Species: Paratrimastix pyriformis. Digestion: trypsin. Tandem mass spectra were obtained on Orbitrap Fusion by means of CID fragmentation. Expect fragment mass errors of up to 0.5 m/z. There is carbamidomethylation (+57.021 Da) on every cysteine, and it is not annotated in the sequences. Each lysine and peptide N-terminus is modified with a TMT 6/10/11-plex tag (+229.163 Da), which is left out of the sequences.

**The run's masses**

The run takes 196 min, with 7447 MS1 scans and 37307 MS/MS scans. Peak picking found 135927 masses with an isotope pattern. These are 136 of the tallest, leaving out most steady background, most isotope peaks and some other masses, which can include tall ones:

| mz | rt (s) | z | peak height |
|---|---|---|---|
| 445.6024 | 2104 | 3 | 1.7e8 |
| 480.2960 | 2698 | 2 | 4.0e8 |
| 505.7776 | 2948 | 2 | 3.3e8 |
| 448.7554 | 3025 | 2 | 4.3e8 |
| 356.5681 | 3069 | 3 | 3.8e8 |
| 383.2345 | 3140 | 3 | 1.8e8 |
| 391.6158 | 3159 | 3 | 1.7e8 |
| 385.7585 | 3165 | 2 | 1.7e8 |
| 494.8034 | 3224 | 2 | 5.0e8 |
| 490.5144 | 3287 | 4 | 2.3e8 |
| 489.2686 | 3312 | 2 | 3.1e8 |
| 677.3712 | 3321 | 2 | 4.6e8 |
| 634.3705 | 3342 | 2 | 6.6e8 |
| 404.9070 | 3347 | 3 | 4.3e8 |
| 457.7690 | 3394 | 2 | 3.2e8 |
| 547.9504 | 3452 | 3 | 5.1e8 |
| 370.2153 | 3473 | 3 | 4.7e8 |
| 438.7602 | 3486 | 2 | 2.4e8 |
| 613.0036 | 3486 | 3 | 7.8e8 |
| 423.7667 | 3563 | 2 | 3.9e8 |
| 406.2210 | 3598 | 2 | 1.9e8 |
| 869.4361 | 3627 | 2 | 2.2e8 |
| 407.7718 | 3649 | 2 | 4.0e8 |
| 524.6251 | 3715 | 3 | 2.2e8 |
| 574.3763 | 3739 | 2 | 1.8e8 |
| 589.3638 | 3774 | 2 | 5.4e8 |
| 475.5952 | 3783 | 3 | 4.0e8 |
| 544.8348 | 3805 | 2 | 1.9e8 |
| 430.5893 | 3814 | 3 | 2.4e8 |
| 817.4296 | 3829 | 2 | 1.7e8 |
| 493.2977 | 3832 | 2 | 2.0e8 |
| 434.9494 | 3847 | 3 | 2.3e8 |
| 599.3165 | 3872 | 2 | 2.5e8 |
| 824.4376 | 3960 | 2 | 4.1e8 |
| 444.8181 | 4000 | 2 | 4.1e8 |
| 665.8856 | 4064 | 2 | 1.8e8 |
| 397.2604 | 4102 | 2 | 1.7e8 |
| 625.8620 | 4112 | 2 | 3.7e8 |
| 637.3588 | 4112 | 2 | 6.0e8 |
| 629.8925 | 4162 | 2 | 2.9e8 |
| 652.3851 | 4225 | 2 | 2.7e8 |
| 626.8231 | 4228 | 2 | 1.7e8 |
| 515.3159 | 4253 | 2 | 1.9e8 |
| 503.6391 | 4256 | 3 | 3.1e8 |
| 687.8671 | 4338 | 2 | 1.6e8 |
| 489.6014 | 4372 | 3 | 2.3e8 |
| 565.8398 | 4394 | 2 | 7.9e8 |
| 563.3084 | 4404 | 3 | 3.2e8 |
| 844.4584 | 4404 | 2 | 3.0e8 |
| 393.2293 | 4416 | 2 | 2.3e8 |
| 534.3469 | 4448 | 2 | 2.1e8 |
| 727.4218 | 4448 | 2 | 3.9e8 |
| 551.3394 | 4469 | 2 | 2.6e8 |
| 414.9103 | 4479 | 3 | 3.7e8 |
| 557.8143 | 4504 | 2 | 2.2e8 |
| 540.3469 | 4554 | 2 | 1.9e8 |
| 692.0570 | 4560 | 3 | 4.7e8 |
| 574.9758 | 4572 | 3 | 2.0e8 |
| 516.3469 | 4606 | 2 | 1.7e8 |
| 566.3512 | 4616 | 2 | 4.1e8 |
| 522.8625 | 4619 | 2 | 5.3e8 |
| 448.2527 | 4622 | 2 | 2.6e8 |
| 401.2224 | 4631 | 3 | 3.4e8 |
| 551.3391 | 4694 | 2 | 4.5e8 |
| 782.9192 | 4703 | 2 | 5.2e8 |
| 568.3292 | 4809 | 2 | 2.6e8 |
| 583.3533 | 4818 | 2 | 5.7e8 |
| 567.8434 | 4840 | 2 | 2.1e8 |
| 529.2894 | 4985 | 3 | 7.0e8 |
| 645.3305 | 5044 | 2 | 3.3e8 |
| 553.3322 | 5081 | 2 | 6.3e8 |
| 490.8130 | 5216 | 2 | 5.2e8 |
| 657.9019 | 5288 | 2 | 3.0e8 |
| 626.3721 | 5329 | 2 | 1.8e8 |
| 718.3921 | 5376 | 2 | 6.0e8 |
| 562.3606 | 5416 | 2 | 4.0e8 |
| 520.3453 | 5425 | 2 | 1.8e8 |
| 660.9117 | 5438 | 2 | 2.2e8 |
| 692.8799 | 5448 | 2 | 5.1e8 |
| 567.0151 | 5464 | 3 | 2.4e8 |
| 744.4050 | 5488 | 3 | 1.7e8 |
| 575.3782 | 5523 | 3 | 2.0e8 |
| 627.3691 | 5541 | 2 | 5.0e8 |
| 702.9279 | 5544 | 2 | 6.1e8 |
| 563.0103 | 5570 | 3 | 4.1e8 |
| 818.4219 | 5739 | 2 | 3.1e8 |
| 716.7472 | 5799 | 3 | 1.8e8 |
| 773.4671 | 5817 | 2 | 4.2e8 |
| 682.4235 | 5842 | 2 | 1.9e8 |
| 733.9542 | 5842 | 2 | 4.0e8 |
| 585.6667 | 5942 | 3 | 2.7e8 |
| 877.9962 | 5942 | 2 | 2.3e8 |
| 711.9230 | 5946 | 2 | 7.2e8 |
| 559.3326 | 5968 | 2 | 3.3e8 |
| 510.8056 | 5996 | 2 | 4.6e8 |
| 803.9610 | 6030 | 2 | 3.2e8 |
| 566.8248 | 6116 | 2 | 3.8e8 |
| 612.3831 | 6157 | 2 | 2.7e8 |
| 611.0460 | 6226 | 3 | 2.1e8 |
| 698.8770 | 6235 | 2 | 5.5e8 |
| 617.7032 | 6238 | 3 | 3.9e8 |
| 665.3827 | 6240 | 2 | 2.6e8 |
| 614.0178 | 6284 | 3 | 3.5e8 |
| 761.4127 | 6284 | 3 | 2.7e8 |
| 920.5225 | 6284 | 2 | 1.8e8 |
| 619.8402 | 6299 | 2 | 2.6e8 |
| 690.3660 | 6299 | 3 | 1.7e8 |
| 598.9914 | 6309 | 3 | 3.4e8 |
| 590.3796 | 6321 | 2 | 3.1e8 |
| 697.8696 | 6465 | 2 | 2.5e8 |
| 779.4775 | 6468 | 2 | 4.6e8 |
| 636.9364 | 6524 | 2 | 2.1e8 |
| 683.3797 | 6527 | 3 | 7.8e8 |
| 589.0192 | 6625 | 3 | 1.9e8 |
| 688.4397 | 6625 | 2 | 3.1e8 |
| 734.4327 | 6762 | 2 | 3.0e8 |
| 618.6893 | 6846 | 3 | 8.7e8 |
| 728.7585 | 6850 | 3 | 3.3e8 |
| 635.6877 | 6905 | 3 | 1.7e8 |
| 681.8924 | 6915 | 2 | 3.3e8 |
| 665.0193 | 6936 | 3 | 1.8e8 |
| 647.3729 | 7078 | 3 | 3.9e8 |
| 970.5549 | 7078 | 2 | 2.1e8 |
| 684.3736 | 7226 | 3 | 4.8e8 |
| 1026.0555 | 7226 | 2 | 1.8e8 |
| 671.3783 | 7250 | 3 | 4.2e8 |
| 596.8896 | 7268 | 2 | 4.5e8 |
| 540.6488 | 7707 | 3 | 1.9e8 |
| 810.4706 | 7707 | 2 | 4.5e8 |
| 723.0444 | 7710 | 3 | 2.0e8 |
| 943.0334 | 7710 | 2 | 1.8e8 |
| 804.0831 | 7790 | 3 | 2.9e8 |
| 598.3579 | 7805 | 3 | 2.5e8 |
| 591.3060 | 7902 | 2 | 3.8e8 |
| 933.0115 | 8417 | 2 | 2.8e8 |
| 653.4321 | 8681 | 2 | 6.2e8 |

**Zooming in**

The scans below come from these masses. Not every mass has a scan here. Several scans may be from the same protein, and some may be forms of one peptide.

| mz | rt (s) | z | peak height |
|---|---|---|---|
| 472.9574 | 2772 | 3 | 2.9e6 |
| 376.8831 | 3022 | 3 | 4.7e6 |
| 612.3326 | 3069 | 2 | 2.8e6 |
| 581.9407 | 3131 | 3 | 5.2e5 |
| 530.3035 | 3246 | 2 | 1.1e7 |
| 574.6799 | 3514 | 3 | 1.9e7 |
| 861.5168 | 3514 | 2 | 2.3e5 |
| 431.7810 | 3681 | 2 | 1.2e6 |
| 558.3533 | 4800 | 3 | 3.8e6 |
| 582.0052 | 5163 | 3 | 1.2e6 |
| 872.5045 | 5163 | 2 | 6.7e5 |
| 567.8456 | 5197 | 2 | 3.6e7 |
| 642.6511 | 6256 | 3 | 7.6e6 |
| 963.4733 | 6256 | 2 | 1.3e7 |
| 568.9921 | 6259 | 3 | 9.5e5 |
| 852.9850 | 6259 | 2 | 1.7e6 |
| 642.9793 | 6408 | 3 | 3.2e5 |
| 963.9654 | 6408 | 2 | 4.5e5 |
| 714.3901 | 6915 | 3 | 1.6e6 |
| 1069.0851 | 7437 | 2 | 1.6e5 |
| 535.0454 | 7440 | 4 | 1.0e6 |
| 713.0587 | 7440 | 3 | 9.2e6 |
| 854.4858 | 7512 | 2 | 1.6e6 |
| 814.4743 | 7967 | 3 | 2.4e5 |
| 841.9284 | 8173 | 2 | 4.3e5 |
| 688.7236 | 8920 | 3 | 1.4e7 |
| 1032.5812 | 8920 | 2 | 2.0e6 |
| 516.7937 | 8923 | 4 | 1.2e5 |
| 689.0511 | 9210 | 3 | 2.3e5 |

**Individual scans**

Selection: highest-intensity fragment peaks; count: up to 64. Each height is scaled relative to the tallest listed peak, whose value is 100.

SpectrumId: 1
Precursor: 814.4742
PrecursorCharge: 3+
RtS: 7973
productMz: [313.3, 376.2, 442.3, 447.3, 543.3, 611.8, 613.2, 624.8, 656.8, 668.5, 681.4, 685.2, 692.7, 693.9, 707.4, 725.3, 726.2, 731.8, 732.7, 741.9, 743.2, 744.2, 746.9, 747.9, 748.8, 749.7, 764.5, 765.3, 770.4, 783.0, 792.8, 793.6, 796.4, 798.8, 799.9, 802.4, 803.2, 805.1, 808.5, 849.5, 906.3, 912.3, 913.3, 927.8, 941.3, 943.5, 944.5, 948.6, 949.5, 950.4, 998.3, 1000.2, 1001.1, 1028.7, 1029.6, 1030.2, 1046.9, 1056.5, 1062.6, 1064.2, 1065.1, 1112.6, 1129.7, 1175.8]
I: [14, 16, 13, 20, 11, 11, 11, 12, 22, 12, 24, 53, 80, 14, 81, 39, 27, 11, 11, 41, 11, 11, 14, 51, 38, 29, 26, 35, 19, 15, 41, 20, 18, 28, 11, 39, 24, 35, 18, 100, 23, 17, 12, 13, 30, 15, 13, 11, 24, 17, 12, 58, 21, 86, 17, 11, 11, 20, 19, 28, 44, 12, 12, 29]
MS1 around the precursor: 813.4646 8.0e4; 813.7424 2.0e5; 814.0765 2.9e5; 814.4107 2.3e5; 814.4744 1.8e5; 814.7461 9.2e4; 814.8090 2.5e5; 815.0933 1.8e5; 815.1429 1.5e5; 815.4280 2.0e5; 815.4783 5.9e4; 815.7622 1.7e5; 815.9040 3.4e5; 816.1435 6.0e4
Peak assignments: y1 +K at 376.2, y2 +A at 447.3, y5 +ELL at 802.4, y7 +PE at 1028.7, y8 +T at 1129.7, b5 at 770.4, b7 +YE at 1062.6, b8 +L at 1175.8, b10++ +HT at 707.4, b15++ at 998.3, y5 iso1 at 803.2, y7 iso1 at 1029.6
Matches:
1. NLITVYELHTPEELLAK, probability 98%
Source protein: Glucosamine-6-phosphate deaminase (PAPYR_5649, A0ABQ8UHG3)

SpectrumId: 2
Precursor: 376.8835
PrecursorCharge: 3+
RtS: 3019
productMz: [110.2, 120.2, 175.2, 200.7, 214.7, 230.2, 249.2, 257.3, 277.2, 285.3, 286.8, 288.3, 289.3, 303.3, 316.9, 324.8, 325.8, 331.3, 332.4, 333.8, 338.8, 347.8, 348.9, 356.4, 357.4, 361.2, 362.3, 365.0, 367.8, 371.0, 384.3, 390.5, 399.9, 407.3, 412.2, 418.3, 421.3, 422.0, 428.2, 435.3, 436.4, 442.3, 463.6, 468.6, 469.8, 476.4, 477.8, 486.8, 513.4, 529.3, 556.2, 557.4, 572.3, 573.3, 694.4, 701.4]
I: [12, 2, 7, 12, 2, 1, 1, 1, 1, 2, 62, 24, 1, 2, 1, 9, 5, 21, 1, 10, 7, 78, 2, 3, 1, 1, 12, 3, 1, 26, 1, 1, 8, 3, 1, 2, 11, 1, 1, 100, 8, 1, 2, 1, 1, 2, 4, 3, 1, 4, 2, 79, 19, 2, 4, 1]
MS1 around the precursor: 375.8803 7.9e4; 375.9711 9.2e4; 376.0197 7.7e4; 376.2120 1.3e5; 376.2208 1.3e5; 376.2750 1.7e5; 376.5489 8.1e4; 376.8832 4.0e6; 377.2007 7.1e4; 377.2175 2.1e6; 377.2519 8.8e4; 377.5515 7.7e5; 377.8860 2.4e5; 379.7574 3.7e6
Peak assignments: y1 +R at 175.2, y2 +I at 288.3, y3 +F at 435.3, y4 +H at 572.3, y4++ at 286.8, y6++ +PE at 399.9, b1 +T at 331.3, b3 +PE at 557.4, b4 +H at 694.4, b4++ at 347.8, b5++ +F at 421.3, b6++ +I at 477.8, b4-H2O++ at 338.8, a3 at 529.3, prec-H2O+++ at 371.0, Imm-H at 110.2, Imm-F at 120.2, y3 iso1 at 436.4, y4 iso1 at 573.3
Matches:
1. TPEHFIR, probability 99%
Source protein: Glucosamine-6-phosphate deaminase (PAPYR_5649, A0ABQ8UHG3)

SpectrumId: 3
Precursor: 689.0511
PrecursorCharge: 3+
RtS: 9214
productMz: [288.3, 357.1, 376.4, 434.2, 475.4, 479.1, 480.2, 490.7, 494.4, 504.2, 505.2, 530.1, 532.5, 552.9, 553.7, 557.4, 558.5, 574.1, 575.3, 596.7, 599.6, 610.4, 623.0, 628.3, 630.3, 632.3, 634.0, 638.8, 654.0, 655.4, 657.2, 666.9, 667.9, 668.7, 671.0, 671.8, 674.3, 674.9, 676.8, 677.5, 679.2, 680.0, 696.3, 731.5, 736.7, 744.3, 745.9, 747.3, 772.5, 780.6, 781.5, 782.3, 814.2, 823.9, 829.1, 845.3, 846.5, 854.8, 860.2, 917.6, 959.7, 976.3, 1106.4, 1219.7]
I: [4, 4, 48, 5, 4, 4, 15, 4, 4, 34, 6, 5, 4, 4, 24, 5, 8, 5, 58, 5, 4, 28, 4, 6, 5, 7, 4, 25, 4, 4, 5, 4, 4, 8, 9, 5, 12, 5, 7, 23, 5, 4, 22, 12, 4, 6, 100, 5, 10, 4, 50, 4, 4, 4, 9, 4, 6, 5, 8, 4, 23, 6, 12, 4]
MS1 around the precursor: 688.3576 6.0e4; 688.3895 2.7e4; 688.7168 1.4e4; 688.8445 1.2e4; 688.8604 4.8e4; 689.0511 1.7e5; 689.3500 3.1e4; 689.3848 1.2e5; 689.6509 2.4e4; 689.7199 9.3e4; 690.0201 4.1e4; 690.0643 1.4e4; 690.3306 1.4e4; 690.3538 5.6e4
Peak assignments: -
Matches: no confident match

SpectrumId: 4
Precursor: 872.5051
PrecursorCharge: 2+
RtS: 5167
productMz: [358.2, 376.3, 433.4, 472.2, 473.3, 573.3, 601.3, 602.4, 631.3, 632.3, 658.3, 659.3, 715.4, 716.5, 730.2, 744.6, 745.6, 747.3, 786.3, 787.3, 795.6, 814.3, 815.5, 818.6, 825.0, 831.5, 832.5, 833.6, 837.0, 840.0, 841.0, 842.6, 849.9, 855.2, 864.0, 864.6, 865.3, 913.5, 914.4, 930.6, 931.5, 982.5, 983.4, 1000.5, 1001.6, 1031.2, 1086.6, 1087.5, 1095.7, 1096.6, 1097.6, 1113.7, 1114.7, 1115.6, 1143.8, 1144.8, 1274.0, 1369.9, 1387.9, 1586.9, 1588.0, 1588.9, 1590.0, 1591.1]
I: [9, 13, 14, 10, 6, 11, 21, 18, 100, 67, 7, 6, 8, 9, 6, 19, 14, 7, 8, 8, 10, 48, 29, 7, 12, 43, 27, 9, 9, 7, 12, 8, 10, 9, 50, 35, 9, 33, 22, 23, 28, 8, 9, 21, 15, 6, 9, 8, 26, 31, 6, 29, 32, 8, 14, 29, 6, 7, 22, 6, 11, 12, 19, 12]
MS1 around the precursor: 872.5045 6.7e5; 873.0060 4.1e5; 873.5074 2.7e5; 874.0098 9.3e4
Peak assignments: y1 +K at 376.3, y2 +G at 433.4, y4 +PT at 631.3, y5 +L at 744.6, y6 +S at 831.5, y7 +V at 930.6, y9 +GV at 1086.6, b1 +Q at 358.2, b2 +N at 472.2, b3 +E at 601.3, b4 +G at 658.3, b5 +G at 715.4, b6 +V at 814.3, b7 +V at 913.5, b8 +S at 1000.5, b9 +L at 1113.7, b8-H2O at 982.5, b8-NH3 at 983.4, b9-NH3 at 1096.6, a3 at 573.3, prec-H2O++ at 864.0, y6 iso1 at 832.5, b7 iso1 at 914.4, b8 iso1 at 1001.6, b9-NH3 iso1 at 1097.6
Matches:
1. QNEGGVVSLPTGK, probability 99%
Source protein: Glucosamine-6-phosphate deaminase (PAPYR_5649, A0ABQ8UHG3)

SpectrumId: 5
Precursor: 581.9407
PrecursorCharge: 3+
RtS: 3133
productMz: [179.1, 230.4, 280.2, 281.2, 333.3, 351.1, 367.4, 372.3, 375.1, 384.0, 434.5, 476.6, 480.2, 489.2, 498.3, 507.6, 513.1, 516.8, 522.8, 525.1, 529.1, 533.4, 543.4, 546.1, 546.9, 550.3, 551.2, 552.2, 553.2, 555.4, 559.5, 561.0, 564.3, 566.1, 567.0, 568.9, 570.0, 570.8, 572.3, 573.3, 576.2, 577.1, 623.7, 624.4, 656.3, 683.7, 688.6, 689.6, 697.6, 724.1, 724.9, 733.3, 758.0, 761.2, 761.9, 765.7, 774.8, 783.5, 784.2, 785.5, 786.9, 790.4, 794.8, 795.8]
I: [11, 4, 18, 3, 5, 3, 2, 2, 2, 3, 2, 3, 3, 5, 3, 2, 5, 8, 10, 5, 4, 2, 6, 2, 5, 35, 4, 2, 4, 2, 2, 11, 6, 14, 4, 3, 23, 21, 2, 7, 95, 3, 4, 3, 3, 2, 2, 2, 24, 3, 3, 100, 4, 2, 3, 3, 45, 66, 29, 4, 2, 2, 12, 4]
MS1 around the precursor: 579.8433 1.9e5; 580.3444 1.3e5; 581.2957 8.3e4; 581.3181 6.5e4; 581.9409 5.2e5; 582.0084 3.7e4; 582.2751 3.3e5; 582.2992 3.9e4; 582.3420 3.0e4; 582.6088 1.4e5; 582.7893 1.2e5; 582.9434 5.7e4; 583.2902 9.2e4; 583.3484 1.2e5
Peak assignments: y1 +C at 179.1, y2 +T at 280.2, y3 +A at 351.1, b1 +H at 367.4, b10++ at 697.6, b11++ +A at 733.3, b12++ +T at 783.5, b12+++ at 522.8, b12-H2O++ or b12-NH3++ at 774.8
Matches:
1. HLNATNDHNFATC, probability 99%
Source protein: Glucosamine-6-phosphate deaminase (PAPYR_5649, A0ABQ8UHG3)

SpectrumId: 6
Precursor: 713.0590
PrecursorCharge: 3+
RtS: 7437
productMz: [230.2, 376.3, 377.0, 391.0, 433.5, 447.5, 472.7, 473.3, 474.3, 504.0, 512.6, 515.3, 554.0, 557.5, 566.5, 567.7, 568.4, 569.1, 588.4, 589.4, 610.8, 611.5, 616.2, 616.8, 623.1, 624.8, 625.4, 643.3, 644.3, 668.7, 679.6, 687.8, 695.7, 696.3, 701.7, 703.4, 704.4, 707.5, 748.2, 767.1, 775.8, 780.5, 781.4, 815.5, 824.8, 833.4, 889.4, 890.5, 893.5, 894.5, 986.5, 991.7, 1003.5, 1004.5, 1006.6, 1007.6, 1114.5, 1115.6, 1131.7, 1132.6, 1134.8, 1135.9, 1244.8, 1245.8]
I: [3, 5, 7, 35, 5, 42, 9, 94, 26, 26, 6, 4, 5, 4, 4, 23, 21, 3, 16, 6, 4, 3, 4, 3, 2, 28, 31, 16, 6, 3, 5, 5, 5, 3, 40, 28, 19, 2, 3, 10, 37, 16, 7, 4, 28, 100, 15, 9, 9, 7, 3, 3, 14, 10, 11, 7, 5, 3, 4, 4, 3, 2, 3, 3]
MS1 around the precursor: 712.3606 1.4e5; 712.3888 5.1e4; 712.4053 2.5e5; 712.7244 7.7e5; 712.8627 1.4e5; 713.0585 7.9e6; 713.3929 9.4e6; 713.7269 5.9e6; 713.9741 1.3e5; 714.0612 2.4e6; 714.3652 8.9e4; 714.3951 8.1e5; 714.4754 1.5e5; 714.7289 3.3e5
Peak assignments: y1 +K at 376.3, y2 +P at 473.3, y3 +D at 588.4, y4 +D at 703.4, y5 +W at 889.4, y6 +N at 1003.5, y7 +Q at 1131.7, y7++ at 566.5, y8 +L at 1244.8, y9++ +L at 679.6, b2 +WV at 515.3, b3 +Q at 643.3, b4 +H at 780.5, b4++ at 391.0, b5 +L at 893.5, b5++ at 447.5, b6 +L at 1006.6, b6++ at 504.0, b7++ +Q at 567.7, b8++ +N at 624.8, b10++ +WD at 775.8, b11++ +D at 833.4, y7-NH3 at 1114.5, y2 iso1 at 474.3, y3 iso1 at 589.4, b3 iso1 at 644.3, b4 iso1 at 781.4, y5 iso1 at 890.5, y6 iso1 at 1004.5, b6 iso1 at 1007.6, y7-NH3 iso1 at 1115.6, y8 iso1 at 1245.8
Matches:
1. WVQHLLQNWDDPK, probability 99%
Source protein: Glucosamine-6-phosphate deaminase (PAPYR_5649, A0ABQ8UHG3)

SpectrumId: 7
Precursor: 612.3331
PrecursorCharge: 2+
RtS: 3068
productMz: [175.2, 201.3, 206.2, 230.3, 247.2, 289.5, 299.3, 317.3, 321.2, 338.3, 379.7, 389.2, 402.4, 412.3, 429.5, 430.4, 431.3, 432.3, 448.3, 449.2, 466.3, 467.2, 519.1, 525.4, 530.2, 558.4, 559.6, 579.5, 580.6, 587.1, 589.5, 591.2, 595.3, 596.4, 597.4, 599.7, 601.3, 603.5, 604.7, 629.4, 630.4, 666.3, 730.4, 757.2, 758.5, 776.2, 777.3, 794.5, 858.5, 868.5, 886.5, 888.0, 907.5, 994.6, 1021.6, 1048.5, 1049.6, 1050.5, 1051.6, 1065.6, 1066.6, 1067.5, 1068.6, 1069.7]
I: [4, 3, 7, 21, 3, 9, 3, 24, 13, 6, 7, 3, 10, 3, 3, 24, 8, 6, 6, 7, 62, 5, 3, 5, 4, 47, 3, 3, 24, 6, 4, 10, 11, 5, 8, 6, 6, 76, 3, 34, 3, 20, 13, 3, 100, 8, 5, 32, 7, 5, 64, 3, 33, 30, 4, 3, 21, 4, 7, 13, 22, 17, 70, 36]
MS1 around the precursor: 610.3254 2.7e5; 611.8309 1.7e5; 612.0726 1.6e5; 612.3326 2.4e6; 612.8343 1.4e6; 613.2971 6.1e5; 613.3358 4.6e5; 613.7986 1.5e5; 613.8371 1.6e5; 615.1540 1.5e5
Peak assignments: y1 +R at 175.2, y2 +Y at 338.3, y3 +Q at 466.3, y4 +E at 595.3, y5 +A at 666.3, y6 +Q at 794.5, y7 +I at 907.5, b1 +S at 317.3, b2 +I at 430.4, b3 +Q at 558.4, b4 +A at 629.4, b5 +E at 758.5, b6 +Q at 886.5, b7 +Y at 1049.6, y2-NH3 at 321.2, y3-H2O at 448.3, y3-NH3 at 449.2, b2-H2O at 412.3, b6-H2O at 868.5, a2 at 402.4, a6 at 858.5, a7 at 1021.6, prec-H2O++ at 603.5, b2 iso1 at 431.3, y3 iso1 at 467.2, b3 iso1 at 559.6, y4 iso1 at 596.4, b4 iso1 at 630.4, b7 iso1 at 1050.5
Matches:
1. SIQAEQYR, probability 99%
Source protein: Glucosamine-6-phosphate deaminase (PAPYR_5649, A0ABQ8UHG3)

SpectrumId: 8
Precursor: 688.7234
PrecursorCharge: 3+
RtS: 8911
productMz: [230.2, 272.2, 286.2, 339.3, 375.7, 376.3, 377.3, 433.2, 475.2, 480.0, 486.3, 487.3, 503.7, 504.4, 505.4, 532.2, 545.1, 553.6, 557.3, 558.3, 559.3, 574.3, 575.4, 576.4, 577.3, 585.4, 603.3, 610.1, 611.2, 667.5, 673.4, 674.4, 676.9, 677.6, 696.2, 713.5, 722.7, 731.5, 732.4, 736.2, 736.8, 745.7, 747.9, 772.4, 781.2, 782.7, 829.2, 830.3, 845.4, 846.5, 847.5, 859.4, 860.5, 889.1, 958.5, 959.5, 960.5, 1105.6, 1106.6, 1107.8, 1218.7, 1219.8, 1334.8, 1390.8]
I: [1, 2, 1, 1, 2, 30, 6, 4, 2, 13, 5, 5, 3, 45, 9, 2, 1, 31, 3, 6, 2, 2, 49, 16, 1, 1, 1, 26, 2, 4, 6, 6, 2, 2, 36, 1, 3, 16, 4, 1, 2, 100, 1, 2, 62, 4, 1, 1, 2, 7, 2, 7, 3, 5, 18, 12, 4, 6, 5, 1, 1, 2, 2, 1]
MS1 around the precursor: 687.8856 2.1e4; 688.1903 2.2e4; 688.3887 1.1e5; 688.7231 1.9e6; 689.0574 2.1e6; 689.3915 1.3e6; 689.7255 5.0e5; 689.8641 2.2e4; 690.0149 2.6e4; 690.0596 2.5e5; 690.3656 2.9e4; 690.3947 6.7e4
Peak assignments: y1 +K at 376.3, y2 +Q at 504.4, y3 +A at 575.4, y4 +V at 674.4, y5 +G at 731.5, y6 +D at 846.5, b3 +QTD at 574.3, b4 +V at 673.4, b5 +W at 859.4, b6 +V at 958.5, b7 +F at 1105.6, b7++ at 553.6, b8 +L at 1218.7, b8++ at 610.1, b9++ +D at 667.5, b12++ +GVA at 781.2, y2-H2O at 486.3, y3-NH3 at 558.3, b6++ or y7++ at 480.0, b10++ or y10++ at 696.2, b11++ or y11++ at 745.7, y1 iso1 at 377.3, y2 iso1 at 505.4, y3-NH3 iso1 at 559.3, y3 iso1 at 576.4, y5 iso1 at 732.4, y6 iso1 at 847.5, b5 iso1 at 860.5, b6 iso1 at 959.5
Matches:
1. QTDVWVFLDGVAQK, probability 99%
Source protein: Glucosamine-6-phosphate deaminase (PAPYR_5649, A0ABQ8UHG3)

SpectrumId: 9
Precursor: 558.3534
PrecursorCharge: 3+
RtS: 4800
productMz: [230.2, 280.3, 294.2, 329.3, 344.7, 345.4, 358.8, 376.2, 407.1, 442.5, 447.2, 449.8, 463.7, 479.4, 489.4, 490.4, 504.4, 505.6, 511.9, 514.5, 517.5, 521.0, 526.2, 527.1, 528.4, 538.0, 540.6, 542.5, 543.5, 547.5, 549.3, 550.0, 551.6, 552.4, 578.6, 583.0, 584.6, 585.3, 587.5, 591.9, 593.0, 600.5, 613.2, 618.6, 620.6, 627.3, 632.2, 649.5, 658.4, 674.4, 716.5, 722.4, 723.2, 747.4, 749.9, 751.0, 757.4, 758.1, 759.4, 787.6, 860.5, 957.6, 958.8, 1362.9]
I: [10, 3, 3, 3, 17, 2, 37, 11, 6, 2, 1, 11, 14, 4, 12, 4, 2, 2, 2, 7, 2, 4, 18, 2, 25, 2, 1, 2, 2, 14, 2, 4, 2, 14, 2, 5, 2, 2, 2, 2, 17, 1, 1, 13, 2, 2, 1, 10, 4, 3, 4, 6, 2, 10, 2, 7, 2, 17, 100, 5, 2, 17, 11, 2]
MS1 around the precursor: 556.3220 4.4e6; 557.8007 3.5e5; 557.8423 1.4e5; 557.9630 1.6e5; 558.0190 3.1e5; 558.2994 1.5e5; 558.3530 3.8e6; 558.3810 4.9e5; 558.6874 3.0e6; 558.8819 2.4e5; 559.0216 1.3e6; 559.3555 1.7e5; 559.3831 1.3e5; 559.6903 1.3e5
Peak assignments: y1 +K at 376.2, y2 +L at 489.4, y3 +E at 618.6, y4 +E at 747.4, y5 +L at 860.5, y6 +P at 957.6, y6++ at 479.4, b1++ +K at 294.2, b2 +E at 716.5, b2++ at 358.8, b4++ +PL at 463.7, b5++ +E at 528.4, b6++ +E at 593.0, b7++ +L at 649.5, prec-H2O+++ at 552.4, y2 iso1 at 490.4, y6 iso1 at 958.8
Matches:
1. KEPLEELK, probability 99%
Source protein: Glucosamine-6-phosphate deaminase (PAPYR_5649, A0ABQ8UHG3)

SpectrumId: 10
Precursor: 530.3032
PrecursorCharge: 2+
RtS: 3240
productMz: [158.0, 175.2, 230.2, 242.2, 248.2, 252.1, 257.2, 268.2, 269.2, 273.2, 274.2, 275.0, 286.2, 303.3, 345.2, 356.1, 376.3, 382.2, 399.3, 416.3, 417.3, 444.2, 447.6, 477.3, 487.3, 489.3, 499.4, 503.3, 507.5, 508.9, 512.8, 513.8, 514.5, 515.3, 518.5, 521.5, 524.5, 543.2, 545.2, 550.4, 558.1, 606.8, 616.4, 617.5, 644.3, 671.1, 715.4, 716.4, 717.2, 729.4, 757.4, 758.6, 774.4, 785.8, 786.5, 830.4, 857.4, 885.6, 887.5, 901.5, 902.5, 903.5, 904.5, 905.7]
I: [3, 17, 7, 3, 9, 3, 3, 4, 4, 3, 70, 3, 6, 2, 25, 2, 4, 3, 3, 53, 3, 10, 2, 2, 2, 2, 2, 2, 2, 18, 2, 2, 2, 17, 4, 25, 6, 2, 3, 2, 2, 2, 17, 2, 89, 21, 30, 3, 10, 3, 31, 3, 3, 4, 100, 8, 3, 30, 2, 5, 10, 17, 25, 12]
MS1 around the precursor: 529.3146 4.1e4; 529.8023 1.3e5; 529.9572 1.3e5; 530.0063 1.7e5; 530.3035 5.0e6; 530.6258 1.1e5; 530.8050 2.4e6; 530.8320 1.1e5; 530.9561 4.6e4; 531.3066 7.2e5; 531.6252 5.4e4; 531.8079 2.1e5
Peak assignments: y1 +R at 175.2, y2 +Q at 303.3, y4 +EI at 545.2, y4++ at 273.2, y5 +A at 616.4, y6 +V at 715.4, b1 +D at 345.2, b2 +V at 444.2, b3 +A at 515.3, b4 +E at 644.3, b5 +I at 757.4, b6 +Q at 885.6, y1-NH3 at 158.0, y2-NH3 at 286.2, y3-NH3 at 399.3, a3 at 487.3, y3 or a2 at 416.3, prec-H2O++ at 521.5, y5 iso1 at 617.5, y6 iso1 at 716.4, b5 iso1 at 758.6
Matches:
1. DVAEIQR, probability 99%
Source protein: Glucosamine-6-phosphate deaminase (PAPYR_5649, A0ABQ8UHG3)

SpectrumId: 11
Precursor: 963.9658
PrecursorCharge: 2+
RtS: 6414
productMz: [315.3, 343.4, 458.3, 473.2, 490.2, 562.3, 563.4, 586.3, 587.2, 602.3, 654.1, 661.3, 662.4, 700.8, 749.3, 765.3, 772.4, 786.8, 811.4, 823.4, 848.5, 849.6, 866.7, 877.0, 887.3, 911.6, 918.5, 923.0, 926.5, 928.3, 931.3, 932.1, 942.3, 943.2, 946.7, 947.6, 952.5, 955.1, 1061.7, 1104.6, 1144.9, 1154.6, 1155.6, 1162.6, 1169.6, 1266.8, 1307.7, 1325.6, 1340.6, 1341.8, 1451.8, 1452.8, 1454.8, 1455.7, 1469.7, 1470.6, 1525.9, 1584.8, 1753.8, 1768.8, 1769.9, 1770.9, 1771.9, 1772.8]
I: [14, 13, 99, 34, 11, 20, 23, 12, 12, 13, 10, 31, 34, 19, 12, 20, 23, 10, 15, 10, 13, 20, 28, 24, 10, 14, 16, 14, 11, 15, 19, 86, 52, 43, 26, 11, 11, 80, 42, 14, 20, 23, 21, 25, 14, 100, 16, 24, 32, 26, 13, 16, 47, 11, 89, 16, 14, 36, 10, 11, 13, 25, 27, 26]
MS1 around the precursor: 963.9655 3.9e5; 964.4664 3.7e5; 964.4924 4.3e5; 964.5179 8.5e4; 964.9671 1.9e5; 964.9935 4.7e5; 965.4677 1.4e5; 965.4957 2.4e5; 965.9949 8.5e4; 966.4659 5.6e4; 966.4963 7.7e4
Peak assignments: y4 at 473.2, y5 +E at 602.3, y6 +Y at 765.3, y7 +T at 866.7, y11 at 1469.7, y12 +D at 1584.8, b1 +I at 343.4, b2 +D at 458.3, b3 +Q at 586.3, b4 +W at 772.4, b6 +CQ[Deamidated] at 1061.7, b7 +T at 1162.6, b8 +Y at 1325.6, b9 +E at 1454.8, b10 +A at 1525.9, y7-H2O at 848.5, y10-H2O++ at 662.4, y11-H2O at 1451.8, y11-NH3 at 1452.8, b8-H2O at 1307.7, a1 at 315.3, prec-H2O++ at 955.1, b9 iso1 at 1455.7, y11 iso1 at 1470.6
Matches:
1. IDQWCQ[Deamidated]TYEANIR, probability 99%
Source protein: Glucosamine-6-phosphate deaminase (PAPYR_5649, A0ABQ8UHG3)

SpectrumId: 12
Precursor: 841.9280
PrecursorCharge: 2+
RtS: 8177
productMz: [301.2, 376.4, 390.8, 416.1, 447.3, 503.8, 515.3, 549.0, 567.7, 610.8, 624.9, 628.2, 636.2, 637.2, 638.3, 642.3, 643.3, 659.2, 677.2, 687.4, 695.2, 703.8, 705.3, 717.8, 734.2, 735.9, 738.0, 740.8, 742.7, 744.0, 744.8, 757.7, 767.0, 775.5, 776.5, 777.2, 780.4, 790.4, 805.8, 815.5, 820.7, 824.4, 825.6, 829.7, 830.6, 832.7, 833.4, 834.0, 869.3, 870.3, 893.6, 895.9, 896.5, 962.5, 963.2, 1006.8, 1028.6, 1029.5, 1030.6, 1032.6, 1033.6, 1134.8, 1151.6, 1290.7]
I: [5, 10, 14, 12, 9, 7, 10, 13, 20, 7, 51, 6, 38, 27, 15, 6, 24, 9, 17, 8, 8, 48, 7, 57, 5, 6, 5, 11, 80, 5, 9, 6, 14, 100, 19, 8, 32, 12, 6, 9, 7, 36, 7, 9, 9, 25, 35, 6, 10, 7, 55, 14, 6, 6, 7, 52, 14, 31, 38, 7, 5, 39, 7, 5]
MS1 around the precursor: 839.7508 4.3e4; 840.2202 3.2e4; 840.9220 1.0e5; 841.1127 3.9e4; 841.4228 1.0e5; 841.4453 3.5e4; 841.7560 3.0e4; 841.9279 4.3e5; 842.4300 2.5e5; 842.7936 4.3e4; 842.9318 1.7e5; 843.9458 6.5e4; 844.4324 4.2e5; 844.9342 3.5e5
Relative to scan 6, the neutral mass is about 454.31 Da lighter. Recurring here: scan 6's b2, b3, b4, b5, b5++, b6, b8++ and b10++. Moved by the same mass: scan 6's y6 to 549.0 (y4 here), y7 to 677.2 (y5 here), y8 to 790.4 (y6 here).
Peak assignments: y4 at 549.0, y5 +Q at 677.2, y6 +L at 790.4, b1 +W at 416.1, b2 +V at 515.3, b3 +Q at 643.3, b4 +H at 780.4, b5 +L at 893.6, b5++ at 447.3, b6 +L at 1006.8, b7 +Q at 1134.8, b8++ +N at 624.9, b9++ +W at 717.8, b10++ +D at 775.5, y5-H2O at 659.2, y9-NH3 at 1151.6, prec-H2O++ at 832.7
Matches:
1. WVQHLLQNWDD, probability 99%
Source protein: Glucosamine-6-phosphate deaminase (PAPYR_5649, A0ABQ8UHG3)

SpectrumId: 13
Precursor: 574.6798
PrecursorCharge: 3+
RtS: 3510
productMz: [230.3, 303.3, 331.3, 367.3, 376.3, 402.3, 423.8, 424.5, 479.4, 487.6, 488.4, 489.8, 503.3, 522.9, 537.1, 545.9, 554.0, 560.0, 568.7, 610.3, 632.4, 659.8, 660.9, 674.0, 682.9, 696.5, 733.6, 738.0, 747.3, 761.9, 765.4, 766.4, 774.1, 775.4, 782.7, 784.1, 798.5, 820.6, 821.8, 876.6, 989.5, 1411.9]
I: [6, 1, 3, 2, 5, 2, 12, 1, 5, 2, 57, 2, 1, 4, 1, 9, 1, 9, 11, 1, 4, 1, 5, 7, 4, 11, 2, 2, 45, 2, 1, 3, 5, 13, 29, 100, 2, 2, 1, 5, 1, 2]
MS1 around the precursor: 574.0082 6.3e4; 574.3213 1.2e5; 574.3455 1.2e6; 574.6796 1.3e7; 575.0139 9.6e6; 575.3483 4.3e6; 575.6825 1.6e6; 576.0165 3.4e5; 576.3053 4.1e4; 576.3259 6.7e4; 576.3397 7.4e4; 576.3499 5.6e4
Peak assignments: y1 +K at 376.3, y2 +K at 733.6, y2++ at 367.3, y3++ +I at 423.8, y4++ +E at 488.4, y5++ +D at 545.9, y7++ +TE at 660.9, y8++ +A at 696.5, b1 +T at 331.3, b2 +A at 402.3, b3 +T at 503.3, b4 +E at 632.4, b5 +D at 747.3, b6 +E at 876.6, b7 +I at 989.5, b8++ +K at 674.0, y4-H2O++ at 479.4, prec-H2O+++ at 568.7
Matches:
1. TATEDEIKK, probability 99%
Source protein: DnaJ subfamily A member 2 (PAPYR_431, A0ABQ8UVP4)

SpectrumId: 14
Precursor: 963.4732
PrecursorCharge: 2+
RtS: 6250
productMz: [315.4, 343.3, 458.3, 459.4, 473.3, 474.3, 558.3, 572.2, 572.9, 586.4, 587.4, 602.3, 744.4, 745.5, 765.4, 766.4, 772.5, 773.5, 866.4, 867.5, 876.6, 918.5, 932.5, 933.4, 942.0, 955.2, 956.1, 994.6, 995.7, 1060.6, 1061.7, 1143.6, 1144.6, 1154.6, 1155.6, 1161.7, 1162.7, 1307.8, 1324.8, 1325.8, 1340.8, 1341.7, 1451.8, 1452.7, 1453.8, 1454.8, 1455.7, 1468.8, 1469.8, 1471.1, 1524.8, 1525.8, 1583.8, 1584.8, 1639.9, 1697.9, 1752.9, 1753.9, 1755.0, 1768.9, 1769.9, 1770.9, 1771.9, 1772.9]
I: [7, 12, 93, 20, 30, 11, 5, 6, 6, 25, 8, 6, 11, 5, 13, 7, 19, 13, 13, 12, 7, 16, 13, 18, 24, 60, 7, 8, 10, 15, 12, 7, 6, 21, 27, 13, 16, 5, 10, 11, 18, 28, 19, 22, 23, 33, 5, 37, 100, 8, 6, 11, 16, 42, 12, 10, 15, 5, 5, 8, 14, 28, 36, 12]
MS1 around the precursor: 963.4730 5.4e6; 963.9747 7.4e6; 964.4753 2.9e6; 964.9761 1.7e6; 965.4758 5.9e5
Against scan 11, this peptide measures about 0.99 Da lighter. Shared peaks include scan 11's b1, b2, b3, b4, y4, y5, y6 and y7.
Peak assignments: y4 at 473.3, y5 +E at 602.3, y6 +Y at 765.4, y7 +T at 866.4, y8 +Q at 994.6, y9 +C at 1154.6, y10 +W at 1340.8, y11 +Q at 1468.8, y12 +D at 1583.8, b1 +I at 343.3, b2 +D at 458.3, b3 +Q at 586.4, b4 +W at 772.5, b5 +C at 932.5, b6 +Q at 1060.6, b7 +T at 1161.7, b8 +Y at 1324.8, b9 +E at 1453.8, b10 +A at 1524.8, y11-NH3 at 1451.8, b7-H2O at 1143.6, b8-NH3 at 1307.8, a1 at 315.4, a3 at 558.3, a4 at 744.4, b2 iso1 at 459.4, y4 iso1 at 474.3, b3 iso1 at 587.4, y6 iso1 at 766.4, b6 iso1 at 1061.7, y11-NH3 iso1 at 1452.7
Matches:
1. IDQWCQTYEANIR, probability 99%
Source protein: Glucosamine-6-phosphate deaminase (PAPYR_5649, A0ABQ8UHG3)

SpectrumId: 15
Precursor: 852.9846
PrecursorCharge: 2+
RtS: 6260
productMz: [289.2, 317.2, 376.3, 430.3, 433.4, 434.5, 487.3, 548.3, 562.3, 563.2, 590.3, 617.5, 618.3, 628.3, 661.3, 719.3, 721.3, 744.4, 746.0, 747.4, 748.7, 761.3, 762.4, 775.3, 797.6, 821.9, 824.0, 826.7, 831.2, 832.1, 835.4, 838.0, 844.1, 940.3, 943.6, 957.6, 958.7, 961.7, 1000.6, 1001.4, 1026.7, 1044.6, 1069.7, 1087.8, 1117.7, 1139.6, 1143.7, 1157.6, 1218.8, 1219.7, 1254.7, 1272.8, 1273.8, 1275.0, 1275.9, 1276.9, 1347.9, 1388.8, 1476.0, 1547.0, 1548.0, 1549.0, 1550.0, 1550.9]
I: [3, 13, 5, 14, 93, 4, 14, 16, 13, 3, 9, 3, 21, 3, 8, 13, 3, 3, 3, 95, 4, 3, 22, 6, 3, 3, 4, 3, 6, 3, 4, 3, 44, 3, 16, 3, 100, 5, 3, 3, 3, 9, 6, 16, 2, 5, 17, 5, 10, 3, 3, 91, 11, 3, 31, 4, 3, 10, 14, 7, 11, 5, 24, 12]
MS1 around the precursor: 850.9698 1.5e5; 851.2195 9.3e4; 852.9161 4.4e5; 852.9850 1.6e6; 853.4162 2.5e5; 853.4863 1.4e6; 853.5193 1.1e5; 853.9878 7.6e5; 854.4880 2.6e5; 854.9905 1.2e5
Peak assignments: y1 +K at 376.3, y2 +G at 433.4, y3 +D at 548.3, y4 +I at 661.3, y5 +T at 762.4, y7 +PV at 958.7, y8 +E at 1087.8, y9 +M at 1218.8, y10 +G at 1275.9, y11 +I at 1388.8, b1 +S at 317.2, b2 +I at 430.3, b3 +G at 487.3, b4 +M at 618.3, b5 +E at 747.4, b7 +PV at 943.6, b8 +T at 1044.6, b9 +I at 1157.6, b10 +D at 1272.8, y5-H2O at 744.4, y8-H2O at 1069.7, b8-H2O at 1026.7, b9-H2O at 1139.6, b10-H2O at 1254.7, a1 at 289.2, a4 at 590.3, a5 at 719.3, prec-H2O++ at 844.1, y2 iso1 at 434.5, y9 iso1 at 1219.7, b10 iso1 at 1273.8, y10 iso1 at 1276.9
Matches:
1. SIGMEPVTIDGK, probability 99%
Source protein: Glucosamine-6-phosphate deaminase (PAPYR_5649, A0ABQ8UHG3)

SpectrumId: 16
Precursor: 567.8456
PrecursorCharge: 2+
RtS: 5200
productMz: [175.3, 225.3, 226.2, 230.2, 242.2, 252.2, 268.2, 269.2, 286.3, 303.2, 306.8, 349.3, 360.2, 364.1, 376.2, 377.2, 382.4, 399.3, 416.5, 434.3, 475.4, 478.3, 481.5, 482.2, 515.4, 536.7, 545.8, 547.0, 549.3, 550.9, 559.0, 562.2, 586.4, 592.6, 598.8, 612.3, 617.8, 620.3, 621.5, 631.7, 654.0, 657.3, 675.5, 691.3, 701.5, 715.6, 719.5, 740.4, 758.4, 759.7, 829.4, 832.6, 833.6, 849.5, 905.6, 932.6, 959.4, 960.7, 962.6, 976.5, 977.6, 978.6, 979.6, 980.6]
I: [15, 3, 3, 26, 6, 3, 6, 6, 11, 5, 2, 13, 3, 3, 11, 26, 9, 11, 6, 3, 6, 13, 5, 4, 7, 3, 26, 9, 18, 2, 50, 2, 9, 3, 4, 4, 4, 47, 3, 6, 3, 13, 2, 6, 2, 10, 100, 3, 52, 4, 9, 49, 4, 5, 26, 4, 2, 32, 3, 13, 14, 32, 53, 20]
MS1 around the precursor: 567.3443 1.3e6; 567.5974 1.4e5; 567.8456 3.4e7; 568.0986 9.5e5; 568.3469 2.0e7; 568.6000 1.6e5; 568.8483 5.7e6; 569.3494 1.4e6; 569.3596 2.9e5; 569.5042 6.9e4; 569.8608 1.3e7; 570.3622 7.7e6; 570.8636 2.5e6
Peak assignments: y1 +R at 175.3, y2 +Q at 303.2, y4 +VL at 515.4, y5 +A at 586.4, y6 +A at 657.3, y7 +T at 758.4, b1 +F at 377.2, b2 +T at 478.3, b3 +A at 549.3, b4 +A at 620.3, b5 +V at 719.5, b6 +L at 832.6, b7 +Q at 960.7, y2-NH3 at 286.3, y3-NH3 at 399.3, y7-H2O at 740.4, b5-H2O at 701.5, a1 at 349.3, prec-H2O++ at 559.0, b6 iso1 at 833.6
Matches:
1. FTAAVLQR, probability 99%
Source protein: Glucosamine-6-phosphate deaminase (PAPYR_5649, A0ABQ8UHG3)

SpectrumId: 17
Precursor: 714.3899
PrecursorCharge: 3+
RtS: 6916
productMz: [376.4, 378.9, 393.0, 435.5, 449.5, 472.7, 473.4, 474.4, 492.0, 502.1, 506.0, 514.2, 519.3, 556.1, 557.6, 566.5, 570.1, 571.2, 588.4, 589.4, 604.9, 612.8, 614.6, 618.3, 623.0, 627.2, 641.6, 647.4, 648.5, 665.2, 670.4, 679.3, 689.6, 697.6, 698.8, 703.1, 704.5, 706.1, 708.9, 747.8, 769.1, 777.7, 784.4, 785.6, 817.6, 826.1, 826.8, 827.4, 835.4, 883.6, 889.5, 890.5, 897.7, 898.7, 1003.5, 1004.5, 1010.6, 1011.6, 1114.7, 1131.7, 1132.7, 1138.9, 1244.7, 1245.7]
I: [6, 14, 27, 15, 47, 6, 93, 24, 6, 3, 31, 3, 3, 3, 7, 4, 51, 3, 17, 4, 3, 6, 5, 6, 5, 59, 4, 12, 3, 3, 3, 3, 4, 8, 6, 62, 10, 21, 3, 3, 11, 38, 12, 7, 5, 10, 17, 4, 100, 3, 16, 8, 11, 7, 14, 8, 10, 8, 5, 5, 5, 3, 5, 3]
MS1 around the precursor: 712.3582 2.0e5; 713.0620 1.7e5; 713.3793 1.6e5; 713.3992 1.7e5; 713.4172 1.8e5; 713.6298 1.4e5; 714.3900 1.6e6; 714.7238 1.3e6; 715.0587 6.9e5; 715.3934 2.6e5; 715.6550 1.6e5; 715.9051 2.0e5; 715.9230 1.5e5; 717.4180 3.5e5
Compared with scan 6, this peptide measures about 3.99 Da heavier. Recurring here: that scan's y1, y2, y3, y5, y6, y7, y7++ and y8. Moved by the same mass, divided by the ion's charge: scan 6's b2 to 519.3, b3 to 647.4, b4 to 784.4, b4++ to 393.0, b5 to 897.7.
Peak assignments: y1 +K at 376.4, y2 +P at 473.4, y3 +D at 588.4, y5 +WD at 889.5, y6 +N at 1003.5, y7 +Q at 1131.7, y7++ at 566.5, y8 +L at 1244.7, y8++ at 623.0, y10++ +HL at 747.8, b2 +W[Trp->Kynurenin]V at 519.3, b3 +Q at 647.4, b4 +H at 784.4, b4++ at 393.0, b5 +L at 897.7, b5++ at 449.5, b6 +L at 1010.6, b6++ at 506.0, b7++ +Q at 570.1, b8++ +N at 627.2, b10++ +WD at 777.7, b11++ +D at 835.4, b12++ +P at 883.6, b11-H2O++ at 826.1, y2 iso1 at 474.4, y3 iso1 at 589.4, b3 iso1 at 648.5, y5 iso1 at 890.5, b5 iso1 at 898.7, y6 iso1 at 1004.5, b6 iso1 at 1011.6, y8 iso1 at 1245.7
Matches:
1. W[Trp->Kynurenin]VQHLLQNWDDPK, probability 85%
2. other, probability 15%
Source protein: Glucosamine-6-phosphate deaminase (PAPYR_5649, A0ABQ8UHG3)

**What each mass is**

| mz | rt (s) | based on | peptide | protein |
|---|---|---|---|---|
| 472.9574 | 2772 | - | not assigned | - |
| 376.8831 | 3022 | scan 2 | TPEHFIR | Glucosamine-6-phosphate deaminase (A0ABQ8UHG3) |
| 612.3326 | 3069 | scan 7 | SIQAEQYR | Glucosamine-6-phosphate deaminase (A0ABQ8UHG3) |
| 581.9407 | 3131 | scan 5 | HLNATNDHNFATC | Glucosamine-6-phosphate deaminase (A0ABQ8UHG3) |
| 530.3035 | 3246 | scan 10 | DVAEIQR | Glucosamine-6-phosphate deaminase (A0ABQ8UHG3) |
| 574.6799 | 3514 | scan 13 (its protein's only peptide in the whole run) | TATEDEIKK | DnaJ subfamily A member 2 (A0ABQ8UVP4) (rests on one peptide) |
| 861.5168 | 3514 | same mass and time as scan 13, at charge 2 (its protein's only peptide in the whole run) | TATEDEIKK | DnaJ subfamily A member 2 (A0ABQ8UVP4) (rests on one peptide) |
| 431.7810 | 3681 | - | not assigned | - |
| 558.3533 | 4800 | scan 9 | KEPLEELK | Glucosamine-6-phosphate deaminase (A0ABQ8UHG3) |
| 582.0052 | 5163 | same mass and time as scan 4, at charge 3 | QNEGGVVSLPTGK | Glucosamine-6-phosphate deaminase (A0ABQ8UHG3) |
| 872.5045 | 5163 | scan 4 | QNEGGVVSLPTGK | Glucosamine-6-phosphate deaminase (A0ABQ8UHG3) |
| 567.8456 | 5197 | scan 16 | FTAAVLQR | Glucosamine-6-phosphate deaminase (A0ABQ8UHG3) |
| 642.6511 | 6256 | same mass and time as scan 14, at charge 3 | IDQWCQTYEANIR | Glucosamine-6-phosphate deaminase (A0ABQ8UHG3) |
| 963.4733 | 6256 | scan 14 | IDQWCQTYEANIR | Glucosamine-6-phosphate deaminase (A0ABQ8UHG3) |
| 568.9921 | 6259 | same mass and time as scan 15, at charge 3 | SIGMEPVTIDGK | Glucosamine-6-phosphate deaminase (A0ABQ8UHG3) |
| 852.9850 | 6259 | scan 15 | SIGMEPVTIDGK | Glucosamine-6-phosphate deaminase (A0ABQ8UHG3) |
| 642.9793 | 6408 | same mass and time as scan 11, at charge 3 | IDQWCQ[Deamidated]TYEANIR | Glucosamine-6-phosphate deaminase (A0ABQ8UHG3) |
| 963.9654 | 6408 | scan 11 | IDQWCQ[Deamidated]TYEANIR | Glucosamine-6-phosphate deaminase (A0ABQ8UHG3) |
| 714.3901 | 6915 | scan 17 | W[Trp->Kynurenin]VQHLLQNWDDPK | Glucosamine-6-phosphate deaminase (A0ABQ8UHG3) |
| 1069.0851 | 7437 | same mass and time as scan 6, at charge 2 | WVQHLLQNWDDPK | Glucosamine-6-phosphate deaminase (A0ABQ8UHG3) |
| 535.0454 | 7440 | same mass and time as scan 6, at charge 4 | WVQHLLQNWDDPK | Glucosamine-6-phosphate deaminase (A0ABQ8UHG3) |
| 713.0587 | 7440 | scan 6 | WVQHLLQNWDDPK | Glucosamine-6-phosphate deaminase (A0ABQ8UHG3) |
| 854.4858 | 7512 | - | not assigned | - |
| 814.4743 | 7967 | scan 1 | NLITVYELHTPEELLAK | Glucosamine-6-phosphate deaminase (A0ABQ8UHG3) |
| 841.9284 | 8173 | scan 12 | WVQHLLQNWDD | Glucosamine-6-phosphate deaminase (A0ABQ8UHG3) |
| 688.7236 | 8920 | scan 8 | QTDVWVFLDGVAQK | Glucosamine-6-phosphate deaminase (A0ABQ8UHG3) |
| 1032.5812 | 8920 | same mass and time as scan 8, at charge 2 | QTDVWVFLDGVAQK | Glucosamine-6-phosphate deaminase (A0ABQ8UHG3) |
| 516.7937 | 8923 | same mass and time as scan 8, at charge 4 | QTDVWVFLDGVAQK | Glucosamine-6-phosphate deaminase (A0ABQ8UHG3) |
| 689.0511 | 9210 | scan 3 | not assigned | - |

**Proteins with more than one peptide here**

- Scans 1, 2, 4, 5, 6, 7, 8, 9, 10, 11, 12, 14, 15, 16 and 17: 13 peptides of Glucosamine-6-phosphate deaminase (PAPYR_5649, A0ABQ8UHG3). These scans cover residues 49-81, 148-159, 198-210, 381-388, 390-397, 441-453, 534-547, 563-579, 596-602 and 765-772 of its 822 residues.